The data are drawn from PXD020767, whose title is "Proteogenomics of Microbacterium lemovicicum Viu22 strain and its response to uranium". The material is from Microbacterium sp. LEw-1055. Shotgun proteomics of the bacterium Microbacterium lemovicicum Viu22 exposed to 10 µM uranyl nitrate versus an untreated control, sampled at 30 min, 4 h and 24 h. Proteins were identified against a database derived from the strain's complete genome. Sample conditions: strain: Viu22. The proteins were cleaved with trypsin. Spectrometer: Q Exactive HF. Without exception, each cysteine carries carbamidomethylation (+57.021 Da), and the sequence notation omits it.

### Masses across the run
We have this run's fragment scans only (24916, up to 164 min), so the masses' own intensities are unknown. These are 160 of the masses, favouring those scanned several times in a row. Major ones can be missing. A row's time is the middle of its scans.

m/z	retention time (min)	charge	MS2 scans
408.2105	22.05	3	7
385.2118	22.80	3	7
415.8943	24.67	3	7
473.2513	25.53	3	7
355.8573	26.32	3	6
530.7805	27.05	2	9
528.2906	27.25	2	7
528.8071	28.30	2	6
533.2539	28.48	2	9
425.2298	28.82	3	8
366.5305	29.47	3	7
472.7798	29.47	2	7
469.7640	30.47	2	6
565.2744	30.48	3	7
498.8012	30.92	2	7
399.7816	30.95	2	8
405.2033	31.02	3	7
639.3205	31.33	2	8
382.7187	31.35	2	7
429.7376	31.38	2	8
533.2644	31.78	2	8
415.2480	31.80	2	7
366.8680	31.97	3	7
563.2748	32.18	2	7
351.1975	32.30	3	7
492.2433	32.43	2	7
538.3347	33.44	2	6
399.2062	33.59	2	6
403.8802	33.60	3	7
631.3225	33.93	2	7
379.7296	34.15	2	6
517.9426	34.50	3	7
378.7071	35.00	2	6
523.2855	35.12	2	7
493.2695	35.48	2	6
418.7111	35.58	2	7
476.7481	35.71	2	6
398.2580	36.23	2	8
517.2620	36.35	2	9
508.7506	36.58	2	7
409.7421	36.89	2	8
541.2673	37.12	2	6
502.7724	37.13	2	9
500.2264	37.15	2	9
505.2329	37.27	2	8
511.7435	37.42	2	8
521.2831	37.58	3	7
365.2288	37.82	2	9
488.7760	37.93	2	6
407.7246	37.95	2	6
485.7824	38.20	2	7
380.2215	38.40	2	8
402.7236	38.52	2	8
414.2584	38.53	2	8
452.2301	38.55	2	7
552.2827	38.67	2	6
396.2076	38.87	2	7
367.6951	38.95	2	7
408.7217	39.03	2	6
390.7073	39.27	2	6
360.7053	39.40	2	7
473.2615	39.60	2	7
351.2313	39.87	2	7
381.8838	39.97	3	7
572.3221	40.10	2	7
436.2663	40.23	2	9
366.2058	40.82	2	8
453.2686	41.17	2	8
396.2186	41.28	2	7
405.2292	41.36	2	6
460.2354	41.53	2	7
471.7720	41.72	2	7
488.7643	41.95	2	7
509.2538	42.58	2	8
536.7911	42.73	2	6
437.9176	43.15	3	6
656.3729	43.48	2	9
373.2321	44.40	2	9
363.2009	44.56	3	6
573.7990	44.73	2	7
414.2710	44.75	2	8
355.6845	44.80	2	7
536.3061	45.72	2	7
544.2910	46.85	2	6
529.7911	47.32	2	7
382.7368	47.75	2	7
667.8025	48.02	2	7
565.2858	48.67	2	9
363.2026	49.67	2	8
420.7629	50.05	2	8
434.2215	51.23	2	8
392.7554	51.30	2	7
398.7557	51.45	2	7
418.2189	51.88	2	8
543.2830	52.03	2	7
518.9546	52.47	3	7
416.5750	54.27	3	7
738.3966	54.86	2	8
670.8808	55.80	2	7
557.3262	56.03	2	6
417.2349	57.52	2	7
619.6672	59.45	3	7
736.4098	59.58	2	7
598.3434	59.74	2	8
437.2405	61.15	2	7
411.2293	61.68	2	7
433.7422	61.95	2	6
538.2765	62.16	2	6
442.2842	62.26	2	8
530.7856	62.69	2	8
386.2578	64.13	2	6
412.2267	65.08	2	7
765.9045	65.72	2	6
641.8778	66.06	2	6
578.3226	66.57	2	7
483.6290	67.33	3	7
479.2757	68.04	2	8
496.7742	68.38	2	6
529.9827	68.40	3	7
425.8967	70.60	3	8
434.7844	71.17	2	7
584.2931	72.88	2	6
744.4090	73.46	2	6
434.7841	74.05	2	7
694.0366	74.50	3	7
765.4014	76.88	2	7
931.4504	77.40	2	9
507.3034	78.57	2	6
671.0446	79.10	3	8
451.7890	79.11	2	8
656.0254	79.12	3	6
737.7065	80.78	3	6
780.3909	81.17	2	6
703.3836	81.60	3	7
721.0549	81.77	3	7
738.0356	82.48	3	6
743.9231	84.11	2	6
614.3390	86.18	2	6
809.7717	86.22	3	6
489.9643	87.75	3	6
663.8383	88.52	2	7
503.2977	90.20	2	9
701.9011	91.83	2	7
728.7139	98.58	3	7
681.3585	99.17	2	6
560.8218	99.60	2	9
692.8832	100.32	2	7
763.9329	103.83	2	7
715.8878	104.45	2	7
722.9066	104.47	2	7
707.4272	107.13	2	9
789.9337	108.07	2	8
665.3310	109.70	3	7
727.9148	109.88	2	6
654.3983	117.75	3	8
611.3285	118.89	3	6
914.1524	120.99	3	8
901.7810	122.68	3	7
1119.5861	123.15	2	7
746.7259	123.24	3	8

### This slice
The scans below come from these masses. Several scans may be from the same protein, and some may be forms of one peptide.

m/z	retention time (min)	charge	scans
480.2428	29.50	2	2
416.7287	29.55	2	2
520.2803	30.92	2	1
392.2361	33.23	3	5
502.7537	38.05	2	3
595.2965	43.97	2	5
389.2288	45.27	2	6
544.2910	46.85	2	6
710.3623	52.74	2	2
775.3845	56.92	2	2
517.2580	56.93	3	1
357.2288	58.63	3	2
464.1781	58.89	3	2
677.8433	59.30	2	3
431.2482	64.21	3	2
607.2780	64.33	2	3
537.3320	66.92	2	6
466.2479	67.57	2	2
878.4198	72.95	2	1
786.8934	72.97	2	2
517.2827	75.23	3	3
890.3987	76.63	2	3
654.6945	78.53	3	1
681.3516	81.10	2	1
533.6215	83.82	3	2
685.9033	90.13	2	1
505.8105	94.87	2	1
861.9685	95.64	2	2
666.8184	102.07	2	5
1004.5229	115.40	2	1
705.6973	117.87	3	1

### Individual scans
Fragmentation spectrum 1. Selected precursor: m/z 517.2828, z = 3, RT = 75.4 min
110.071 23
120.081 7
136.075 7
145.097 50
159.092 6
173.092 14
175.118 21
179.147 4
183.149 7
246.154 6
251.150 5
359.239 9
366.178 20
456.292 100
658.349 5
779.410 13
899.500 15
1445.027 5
Call: TAIDHLGAISDPLAR (confidence 0.99)
Annotation:
y4 456.292
a2 145.097
immonium H 110.071
y1 175.118
internal IDH 366.178
y9 899.500
b2 173.092
b8 779.410
y3 359.239
y2 246.154
y6 658.349
internal HL 251.150

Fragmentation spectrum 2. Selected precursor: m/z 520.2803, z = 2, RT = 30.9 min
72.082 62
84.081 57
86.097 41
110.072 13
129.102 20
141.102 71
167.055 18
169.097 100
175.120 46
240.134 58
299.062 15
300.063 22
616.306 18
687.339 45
Call: APAIAASPADR (confidence 0.99)
Annotation:
b2 169.097
a2 141.102
b3 240.134
y1 175.120
y7 687.339
immonium L/I 86.097
y6 616.306

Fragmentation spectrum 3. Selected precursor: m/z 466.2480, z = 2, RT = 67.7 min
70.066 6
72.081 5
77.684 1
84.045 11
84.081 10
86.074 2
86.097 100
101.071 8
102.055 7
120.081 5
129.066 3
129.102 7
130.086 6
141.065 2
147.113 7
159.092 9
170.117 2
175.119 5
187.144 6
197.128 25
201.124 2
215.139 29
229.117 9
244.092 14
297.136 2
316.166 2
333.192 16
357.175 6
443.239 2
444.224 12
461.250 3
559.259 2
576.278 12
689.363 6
Call: ELLDQWK (confidence 0.99)
Annotation:
immonium L/I 86.097
a2 215.139
y2 333.192
internal DQ 244.092
y3-NH3 444.224
y4 576.278
immonium E-H2O 84.045
immonium K-NH3 84.081
immonium W 159.092
internal LD 229.117
immonium Q 101.071
y1 147.113
a1 102.055
y1-H2O 129.102
y5 689.363
internal LDQ 357.175
y1-NH3 130.086
y3 461.250
y3-H2O 443.239
internal LD-CO 201.124
y2-NH3 316.166

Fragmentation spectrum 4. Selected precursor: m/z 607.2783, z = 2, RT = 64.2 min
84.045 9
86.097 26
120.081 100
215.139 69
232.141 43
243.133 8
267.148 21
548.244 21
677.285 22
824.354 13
Call: EIFFENSDGR (confidence 0.99)
Annotation:
immonium F 120.081
a2 215.139
y2 232.141
immonium L/I 86.097
y6 677.285
y5 548.244
y7 824.354
immonium E-H2O 84.045
b2 243.133

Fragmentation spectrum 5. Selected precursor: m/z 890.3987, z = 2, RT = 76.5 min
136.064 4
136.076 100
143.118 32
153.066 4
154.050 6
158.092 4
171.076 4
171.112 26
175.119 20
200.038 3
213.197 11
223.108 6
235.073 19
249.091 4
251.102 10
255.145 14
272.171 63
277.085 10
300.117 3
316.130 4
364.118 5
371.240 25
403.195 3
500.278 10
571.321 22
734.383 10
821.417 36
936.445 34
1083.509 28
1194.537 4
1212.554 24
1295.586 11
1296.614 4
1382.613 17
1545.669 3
Call: AVYSM[+15.9949]EFDSYAEVPR (confidence 0.99)
Annotation:
immonium Y 136.076
y2 272.171
y7 821.417
y8 936.445
a2 143.118
y9 1083.509
b2 171.112
y3 371.240
y10 1212.554
y5 571.321
y1 175.119
internal SM[+15.9949] 235.073
y12-CH4SO 1382.613
y2-NH3 255.145
y11-CH4SO 1295.586
y6 734.383
internal M[+15.9949]E 277.085
internal YS 251.102
y4 500.278
internal YS-CO 223.108
internal SM[+15.9949]E 364.118
y10-H2O 1194.537
internal M[+15.9949]E-CO 249.091
y1-NH3 158.092
b4-H2O 403.195

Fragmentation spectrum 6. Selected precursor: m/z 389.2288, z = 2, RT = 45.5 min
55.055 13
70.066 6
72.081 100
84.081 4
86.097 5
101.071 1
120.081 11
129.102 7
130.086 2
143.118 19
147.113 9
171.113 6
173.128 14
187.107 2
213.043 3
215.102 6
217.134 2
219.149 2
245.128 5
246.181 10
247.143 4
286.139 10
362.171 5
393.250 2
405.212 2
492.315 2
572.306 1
Call: VADVFVK (confidence 0.99)
From: Succinate--CoA ligase [ADP-forming] subunit beta (sucC, A0A2T7W0C1, Microbacterium testaceum)
Annotation:
immonium V 72.081
a2 143.118
immonium F 120.081
y2 246.181
b3 286.139
y1 147.113
y1-H2O 129.102
internal DV 215.102
b2 171.113
internal DVF 362.171
internal VF 247.143
immonium K-NH3 84.081
y1-NH3 130.086
internal VF-CO 219.149
internal DV-CO 187.107
y4 492.315
y3 393.250

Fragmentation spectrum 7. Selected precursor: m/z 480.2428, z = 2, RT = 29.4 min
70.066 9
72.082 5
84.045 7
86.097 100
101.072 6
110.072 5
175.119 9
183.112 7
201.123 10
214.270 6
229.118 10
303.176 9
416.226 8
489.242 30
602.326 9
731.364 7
Call: LDEIGEQR (confidence 0.99)
Annotation:
immonium L/I 86.097
y4 489.242
a2 201.123
b2 229.118
y5 602.326
y1 175.119
y2 303.176
immonium E-H2O 84.045
y6 731.364
immonium Q 101.072

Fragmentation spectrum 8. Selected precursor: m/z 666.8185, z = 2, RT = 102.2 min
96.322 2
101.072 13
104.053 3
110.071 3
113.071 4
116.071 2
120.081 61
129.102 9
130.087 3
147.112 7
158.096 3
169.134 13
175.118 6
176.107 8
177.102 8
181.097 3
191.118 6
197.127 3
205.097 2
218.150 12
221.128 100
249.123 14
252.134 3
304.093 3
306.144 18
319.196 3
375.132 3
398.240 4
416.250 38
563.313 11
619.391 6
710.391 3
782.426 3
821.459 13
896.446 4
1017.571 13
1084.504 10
Call: TFGMDAFFPTAK (confidence 0.99)
Annotation:
a2 221.128
immonium F 120.081
y4 416.250
b3 306.144
b2 249.123
y2 218.150
y5 563.313
y10 1084.504
y1-H2O 129.102
internal FG-CO 177.102
y1 147.112
y4-H2O 398.240
y8 896.446
y6 710.391
y3 319.196
internal GMDA 375.132
internal GMD 304.093
immonium M 104.053
y1-NH3 130.087
internal FG 205.097

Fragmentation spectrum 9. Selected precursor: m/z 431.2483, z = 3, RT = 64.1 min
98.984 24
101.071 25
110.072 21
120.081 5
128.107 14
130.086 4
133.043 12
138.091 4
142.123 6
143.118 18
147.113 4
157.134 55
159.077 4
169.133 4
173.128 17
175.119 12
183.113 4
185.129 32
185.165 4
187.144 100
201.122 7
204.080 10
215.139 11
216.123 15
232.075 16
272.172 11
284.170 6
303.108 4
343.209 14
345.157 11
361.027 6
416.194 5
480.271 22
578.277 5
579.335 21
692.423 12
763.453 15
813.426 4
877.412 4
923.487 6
Call: IALACALVHAPR (confidence 0.99)
Annotation:
a2 157.134
b2 185.129
y4 480.271
y5 579.335
immonium H 110.072
y7 763.453
y3 343.209
y6 692.423
immonium C(cam) 133.043
y1 175.119
internal LAC 345.157
y2 272.172
y8 923.487
internal ALAC 416.194

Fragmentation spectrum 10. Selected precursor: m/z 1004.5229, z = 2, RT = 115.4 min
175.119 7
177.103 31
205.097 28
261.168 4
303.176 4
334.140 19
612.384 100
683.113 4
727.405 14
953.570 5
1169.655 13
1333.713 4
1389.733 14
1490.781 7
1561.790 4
Call: GFELATGYSELIDPVIQR (confidence 0.99)
Annotation:
y5 612.384
a2 177.103
b2 205.097
b3 334.140
y6 727.405
y12 1389.733
y10 1169.655
y13 1490.781
y1 175.119
y8 953.570
y2 303.176

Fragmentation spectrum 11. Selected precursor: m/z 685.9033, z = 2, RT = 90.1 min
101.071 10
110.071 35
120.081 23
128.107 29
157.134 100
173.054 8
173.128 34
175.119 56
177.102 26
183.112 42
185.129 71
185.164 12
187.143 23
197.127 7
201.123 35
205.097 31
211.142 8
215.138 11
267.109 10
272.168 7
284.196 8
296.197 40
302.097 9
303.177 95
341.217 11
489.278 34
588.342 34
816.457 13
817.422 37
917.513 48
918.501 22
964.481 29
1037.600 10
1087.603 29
Call: AIVGLTEVVGGSLR (confidence 0.99)
Annotation:
a2 157.134
b2 185.129
y1 175.119
y9 917.513
internal SL-H2O 183.112
internal SL 201.123
y6 588.342
y5 489.278
internal SL-CO 173.128
y11 1087.603
internal LT-CO 187.143
y8 816.457
internal LT 215.138
b4 341.217
b3 284.196
internal LT-H2O 197.127

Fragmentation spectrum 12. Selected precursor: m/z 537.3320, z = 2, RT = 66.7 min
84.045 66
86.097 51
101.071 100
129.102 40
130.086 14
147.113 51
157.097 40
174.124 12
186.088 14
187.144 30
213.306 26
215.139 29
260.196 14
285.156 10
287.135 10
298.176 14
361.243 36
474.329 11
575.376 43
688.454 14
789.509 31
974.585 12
Call: VGQTLTLTLK (confidence 0.99)
Annotation:
immonium Q 101.071
immonium Q-NH3 84.045
y1 147.113
immonium L/I 86.097
y5 575.376
b2 157.097
a2 129.102
y3 361.243
y7 789.509
internal TL-CO 187.144
internal TL 215.139
internal GQ 186.088
y6 688.454
y2 260.196
y1-NH3 130.086
y9 974.585
y4 474.329
b3 285.156
internal GQT 287.135

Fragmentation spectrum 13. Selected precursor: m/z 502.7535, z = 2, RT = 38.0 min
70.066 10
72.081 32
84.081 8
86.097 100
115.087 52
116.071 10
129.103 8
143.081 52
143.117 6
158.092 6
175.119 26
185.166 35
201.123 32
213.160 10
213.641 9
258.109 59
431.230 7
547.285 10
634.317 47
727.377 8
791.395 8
Call: AADISGDLSR (confidence 0.99)
Annotation:
immonium L/I 86.097
b3 258.109
b2 143.081
a2 115.087
y6 634.317
internal IS 201.123
y1 175.119
y5 547.285
y1-NH3 158.092

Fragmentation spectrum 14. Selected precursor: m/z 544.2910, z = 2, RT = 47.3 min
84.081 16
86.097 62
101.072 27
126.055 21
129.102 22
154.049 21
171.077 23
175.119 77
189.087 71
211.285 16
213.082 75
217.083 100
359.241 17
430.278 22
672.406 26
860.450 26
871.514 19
Call: SEAQELALAR (confidence 0.99)
Annotation:
b2 217.083
y1 175.119
a2 189.087
immonium L/I 86.097
immonium Q 101.072
y6 672.406
y4 430.278
y3 359.241

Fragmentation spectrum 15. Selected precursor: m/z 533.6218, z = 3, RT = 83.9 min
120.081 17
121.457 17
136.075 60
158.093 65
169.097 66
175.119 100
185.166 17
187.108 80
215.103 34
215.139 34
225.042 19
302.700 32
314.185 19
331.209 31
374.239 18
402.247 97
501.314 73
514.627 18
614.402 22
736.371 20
Call: VDDAGRLEEIVAGVR (confidence 0.90)
Annotation:
y1 175.119
y4 402.247
a2 187.108
y5 501.314
y1-NH3 158.093
b2 215.103
y3 331.209
y6 614.402
y3-NH3 314.185

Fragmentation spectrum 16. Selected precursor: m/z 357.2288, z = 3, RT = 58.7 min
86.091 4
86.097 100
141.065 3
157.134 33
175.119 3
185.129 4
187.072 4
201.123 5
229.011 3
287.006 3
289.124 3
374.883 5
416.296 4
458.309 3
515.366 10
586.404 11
Call: AIADLAVLRK (confidence 0.90)
From: ATP-dependent Clp protease ATP-binding subunit ClpX (clpX, A0A4Y3QR04, Microbacterium testaceum)
Annotation:
immonium L/I 86.097
a2 157.134
y5 586.404
y4 515.366
internal AD 187.072
y3 416.296
b2 185.129

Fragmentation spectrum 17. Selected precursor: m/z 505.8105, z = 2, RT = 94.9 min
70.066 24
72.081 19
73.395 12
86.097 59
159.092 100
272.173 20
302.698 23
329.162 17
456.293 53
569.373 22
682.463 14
Call: AAWLLPIAR (confidence 0.90)
Annotation:
immonium W 159.092
immonium L/I 86.097
y4 456.293
immonium P 70.066
y5 569.373
b3 329.162
y6 682.463

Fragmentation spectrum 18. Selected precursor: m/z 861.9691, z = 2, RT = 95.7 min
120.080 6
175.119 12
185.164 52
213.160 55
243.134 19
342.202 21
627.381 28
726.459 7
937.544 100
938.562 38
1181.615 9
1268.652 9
Call: VLELSEDPNVPLLER (confidence 0.99)
Annotation:
y8 937.544
b2 213.160
a2 185.164
y5 627.381
b3 342.202
internal LE 243.134
y1 175.119
y11 1268.652
y10 1181.615
y6 726.459

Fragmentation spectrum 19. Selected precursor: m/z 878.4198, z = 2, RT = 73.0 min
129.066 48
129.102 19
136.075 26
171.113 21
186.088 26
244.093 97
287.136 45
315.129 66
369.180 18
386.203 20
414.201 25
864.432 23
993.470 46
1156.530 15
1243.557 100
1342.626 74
Call: GADAVVSYEYNLAGNGR (confidence 0.99)
Annotation:
y11 1243.557
b3 244.093
y12 1342.626
b4 315.129
b2 129.066
y9 993.470
a4 287.136
immonium Y 136.075
b5 414.201
y8 864.432
internal AV 171.113
a5 386.203
y10 1156.530

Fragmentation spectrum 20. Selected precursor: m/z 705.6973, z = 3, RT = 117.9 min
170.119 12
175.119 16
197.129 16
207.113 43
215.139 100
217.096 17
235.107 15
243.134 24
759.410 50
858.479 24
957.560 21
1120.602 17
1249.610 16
Call: EIFSFLEEYVVGQEAAKR (confidence 0.90)
From: ATP-dependent Clp protease ATP-binding subunit ClpX (clpX, A0A4Y3QR04, Microbacterium testaceum)
Annotation:
a2 215.139
y7 759.410
internal FS-CO 207.113
y8 858.479
b2 243.134
y10 1120.602
internal FS-H2O 217.096
y1 175.119
internal FS 235.107

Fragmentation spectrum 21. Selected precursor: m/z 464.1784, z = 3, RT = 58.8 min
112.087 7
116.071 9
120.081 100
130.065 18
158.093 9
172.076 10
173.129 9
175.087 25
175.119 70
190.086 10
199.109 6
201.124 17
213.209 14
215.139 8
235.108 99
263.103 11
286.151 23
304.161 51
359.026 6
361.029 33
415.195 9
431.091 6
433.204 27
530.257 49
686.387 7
Call: not identified

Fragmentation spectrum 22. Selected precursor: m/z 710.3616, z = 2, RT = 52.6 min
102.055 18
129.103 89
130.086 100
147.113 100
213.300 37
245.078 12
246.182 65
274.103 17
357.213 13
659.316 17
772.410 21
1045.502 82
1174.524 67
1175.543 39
Call: REEMLLSADEVK (confidence 0.90)
From: Transcription termination factor Rho (rho, A0A4Y4B8I8, Microbacterium maritypicum)
Annotation:
y1 147.113
y1-NH3 130.086
y1-H2O 129.103
b9 1045.502
b10 1174.524
y2 246.182
b6 772.410
immonium E 102.055
internal SAD 274.103
b5 659.316
y3-H2O 357.213
internal DE 245.078

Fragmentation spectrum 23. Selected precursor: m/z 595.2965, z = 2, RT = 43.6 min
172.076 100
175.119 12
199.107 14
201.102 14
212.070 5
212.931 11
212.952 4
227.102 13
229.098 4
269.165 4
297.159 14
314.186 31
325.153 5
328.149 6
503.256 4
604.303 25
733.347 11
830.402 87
Call: unidentified

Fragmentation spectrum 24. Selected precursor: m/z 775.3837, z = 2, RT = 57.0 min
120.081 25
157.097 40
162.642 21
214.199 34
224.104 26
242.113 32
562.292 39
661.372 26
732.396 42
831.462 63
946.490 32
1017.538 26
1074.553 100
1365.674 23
Call: SPGSFGADVAVGTTQR (confidence 0.99)
Annotation:
y11 1074.553
y8 831.462
y7 732.396
a2 157.097
y5 562.292
y9 946.490
b3 242.113
y10 1017.538
b3-H2O 224.104
y6 661.372
immonium F 120.081
y14 1365.674

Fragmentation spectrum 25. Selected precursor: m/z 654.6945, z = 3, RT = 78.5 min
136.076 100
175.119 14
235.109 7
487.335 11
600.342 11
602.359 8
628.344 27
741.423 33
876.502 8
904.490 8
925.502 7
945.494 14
Call: RAETGIIYIDEVDKIAR (confidence 0.90)
From: ATP-dependent Clp protease ATP-binding subunit ClpX (clpX, A0A4Y3QR04, Microbacterium testaceum)
Annotation:
immonium Y 136.076
b7 741.423
b6 628.344
y1 175.119
y8 945.494
y4 487.335
b8 904.490
y5 602.359

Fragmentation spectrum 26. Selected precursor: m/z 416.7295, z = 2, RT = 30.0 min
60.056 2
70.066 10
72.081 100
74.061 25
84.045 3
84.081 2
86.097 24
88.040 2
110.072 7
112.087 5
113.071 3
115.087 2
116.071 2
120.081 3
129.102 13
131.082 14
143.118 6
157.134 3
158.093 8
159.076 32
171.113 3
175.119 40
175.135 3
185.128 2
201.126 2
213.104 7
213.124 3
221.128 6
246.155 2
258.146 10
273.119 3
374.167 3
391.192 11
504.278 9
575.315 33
Call: TGVALTDR (confidence 0.99)
Annotation:
immonium V 72.081
y1 175.119
y5 575.315
b2 159.076
a1 74.061
immonium L/I 86.097
a2 131.082
y3 391.192
b3 258.146
y4 504.278
y1-NH3 158.093
internal VA-CO 143.118
immonium R-NH3 112.087
internal VA 171.113
y2-NH3 273.119
y3-NH3 374.167
internal AL-CO 157.134
internal AL 185.128
immonium D 88.040

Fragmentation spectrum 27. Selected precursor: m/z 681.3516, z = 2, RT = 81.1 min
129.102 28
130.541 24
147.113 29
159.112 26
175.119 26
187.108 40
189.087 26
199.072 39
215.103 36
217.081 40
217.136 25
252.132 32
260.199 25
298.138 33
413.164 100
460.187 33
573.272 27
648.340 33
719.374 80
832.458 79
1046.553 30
Call: ESVDVLAMQEIK (confidence 0.99)
Annotation:
b4-H2O 413.164
y6 719.374
y7 832.458
internal SV 187.108
b2 217.081
b2-H2O 199.072
internal VD 215.103
internal AMQE 460.187
y5 648.340
b3-H2O 298.138
y9 1046.553
y1 147.113
y1-H2O 129.102
a2 189.087
internal SV-CO 159.112
y2 260.199

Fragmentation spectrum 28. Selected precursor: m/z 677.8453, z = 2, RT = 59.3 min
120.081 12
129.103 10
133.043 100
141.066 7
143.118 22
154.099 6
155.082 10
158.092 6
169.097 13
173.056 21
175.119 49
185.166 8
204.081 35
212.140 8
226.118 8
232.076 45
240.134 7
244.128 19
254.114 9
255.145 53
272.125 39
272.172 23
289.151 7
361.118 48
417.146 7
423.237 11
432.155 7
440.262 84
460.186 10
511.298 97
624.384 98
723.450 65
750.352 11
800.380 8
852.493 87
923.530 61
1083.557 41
Call: DGVCAEVIAPAPR (confidence 0.99)
Annotation:
immonium C(cam) 133.043
y6 624.384
y5 511.298
y8 852.493
y4 440.262
y7 723.450
y9 923.530
y2-NH3 255.145
y1 175.119
internal CAE 361.118
internal CA 232.076
y10 1083.557
b3 272.125
internal CA-CO 204.081
y2 272.172
b2 173.056
a3 244.128
internal AP 169.097
y4-NH3 423.237
internal VCAE 460.186
b3-H2O 254.114
internal APA 240.134
b4 432.155
y1-NH3 158.092

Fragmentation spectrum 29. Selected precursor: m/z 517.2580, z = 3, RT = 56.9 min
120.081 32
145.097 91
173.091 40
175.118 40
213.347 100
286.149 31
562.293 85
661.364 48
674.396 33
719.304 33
Call: SPGSFGADVAVGTTQR (confidence 0.90)
Annotation:
y5 562.293
y6 661.364
y1 175.118
b8 719.304
immonium F 120.081
y2-NH3 286.149

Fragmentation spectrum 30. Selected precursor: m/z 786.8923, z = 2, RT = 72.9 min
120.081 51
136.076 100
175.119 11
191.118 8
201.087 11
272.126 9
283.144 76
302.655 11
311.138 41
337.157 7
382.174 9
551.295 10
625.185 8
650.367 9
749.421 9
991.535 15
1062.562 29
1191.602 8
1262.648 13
Call: YFAEAGANVVVNYR (confidence 0.99)
Annotation:
immonium Y 136.076
a2 283.144
immonium F 120.081
b2 311.138
y10 1062.562
y9 991.535
y12 1262.648
internal AE 201.087
y1 175.119
y4 551.295
y6 749.421
b3 382.174
y5 650.367
internal AEA 272.126
y11 1191.602

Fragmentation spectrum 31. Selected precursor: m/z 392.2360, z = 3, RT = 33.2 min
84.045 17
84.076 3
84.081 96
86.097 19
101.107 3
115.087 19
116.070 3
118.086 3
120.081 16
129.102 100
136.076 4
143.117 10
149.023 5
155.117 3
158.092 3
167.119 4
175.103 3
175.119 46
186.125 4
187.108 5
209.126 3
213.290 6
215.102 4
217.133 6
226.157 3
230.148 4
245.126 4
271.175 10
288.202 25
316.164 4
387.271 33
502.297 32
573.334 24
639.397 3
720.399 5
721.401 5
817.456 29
Call: TKKPFADVIR (confidence 0.98)
Annotation:
immonium K-NH3 84.081
y1 175.119
y3 387.271
y4 502.297
y7 817.456
y2 288.202
y5 573.334
immonium L/I 86.097
immonium F 120.081
y2-NH3 271.175
internal PF-CO 217.133
internal DV-CO 187.108
y6 720.399
internal PF 245.126
internal PFA 316.164
b2 230.148
internal DV 215.102
immonium K 101.107
y1-NH3 158.092

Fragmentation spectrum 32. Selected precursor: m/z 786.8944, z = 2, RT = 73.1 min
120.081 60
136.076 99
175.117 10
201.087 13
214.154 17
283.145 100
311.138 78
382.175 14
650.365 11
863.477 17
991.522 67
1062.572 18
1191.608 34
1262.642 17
The same precursor as scan 30 and at about the same time. Shared peaks include scan 30's b2, b3, y1, y5, y9, y10, y11 and y12.
Call: YFAEAGANVVVNYR (confidence 0.99)
Annotation:
a2 283.145
immonium Y 136.076
b2 311.138
y9 991.522
immonium F 120.081
y11 1191.608
y10 1062.572
y12 1262.642
y7 863.477
b3 382.175
internal AE 201.087
y5 650.365
y1 175.117

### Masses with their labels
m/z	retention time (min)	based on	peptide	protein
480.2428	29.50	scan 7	LDEIGEQR	-
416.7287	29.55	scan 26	TGVALTDR	-
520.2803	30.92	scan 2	APAIAASPADR	-
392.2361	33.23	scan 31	TKKPFADVIR	-
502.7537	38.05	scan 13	AADISGDLSR	-
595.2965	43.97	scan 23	unlabelled	-
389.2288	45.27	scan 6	VADVFVK	sucC
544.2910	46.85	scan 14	SEAQELALAR	-
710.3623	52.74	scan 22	REEMLLSADEVK	rho
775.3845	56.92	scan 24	SPGSFGADVAVGTTQR	-
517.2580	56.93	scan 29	SPGSFGADVAVGTTQR	-
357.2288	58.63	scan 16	AIADLAVLRK	clpX
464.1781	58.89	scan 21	unlabelled	-
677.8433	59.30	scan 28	DGVCAEVIAPAPR	-
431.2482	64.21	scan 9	IALACALVHAPR	-
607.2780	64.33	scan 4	EIFFENSDGR	-
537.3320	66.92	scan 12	VGQTLTLTLK	-
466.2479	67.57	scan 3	ELLDQWK	-
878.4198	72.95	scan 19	GADAVVSYEYNLAGNGR	-
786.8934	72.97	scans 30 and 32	YFAEAGANVVVNYR	-
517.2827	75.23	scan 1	TAIDHLGAISDPLAR	-
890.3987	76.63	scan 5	AVYSM[+15.9949]EFDSYAEVPR	-
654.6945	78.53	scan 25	RAETGIIYIDEVDKIAR	clpX
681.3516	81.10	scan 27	ESVDVLAMQEIK	-
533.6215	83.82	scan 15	VDDAGRLEEIVAGVR	-
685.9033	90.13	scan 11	AIVGLTEVVGGSLR	-
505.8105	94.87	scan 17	AAWLLPIAR	-
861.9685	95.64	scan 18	VLELSEDPNVPLLER	-
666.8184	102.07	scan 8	TFGMDAFFPTAK	-
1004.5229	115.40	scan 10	GFELATGYSELIDPVIQR	-
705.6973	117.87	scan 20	EIFSFLEEYVVGQEAAKR	clpX

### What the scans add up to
- Scans 16, 20 and 25: 3 peptides of ATP-dependent Clp protease ATP-binding subunit ClpX (clpX, A0A4Y3QR04, Microbacterium testaceum). These scans cover residues 68-85, 181-197 and 359-368 of its 422 residues.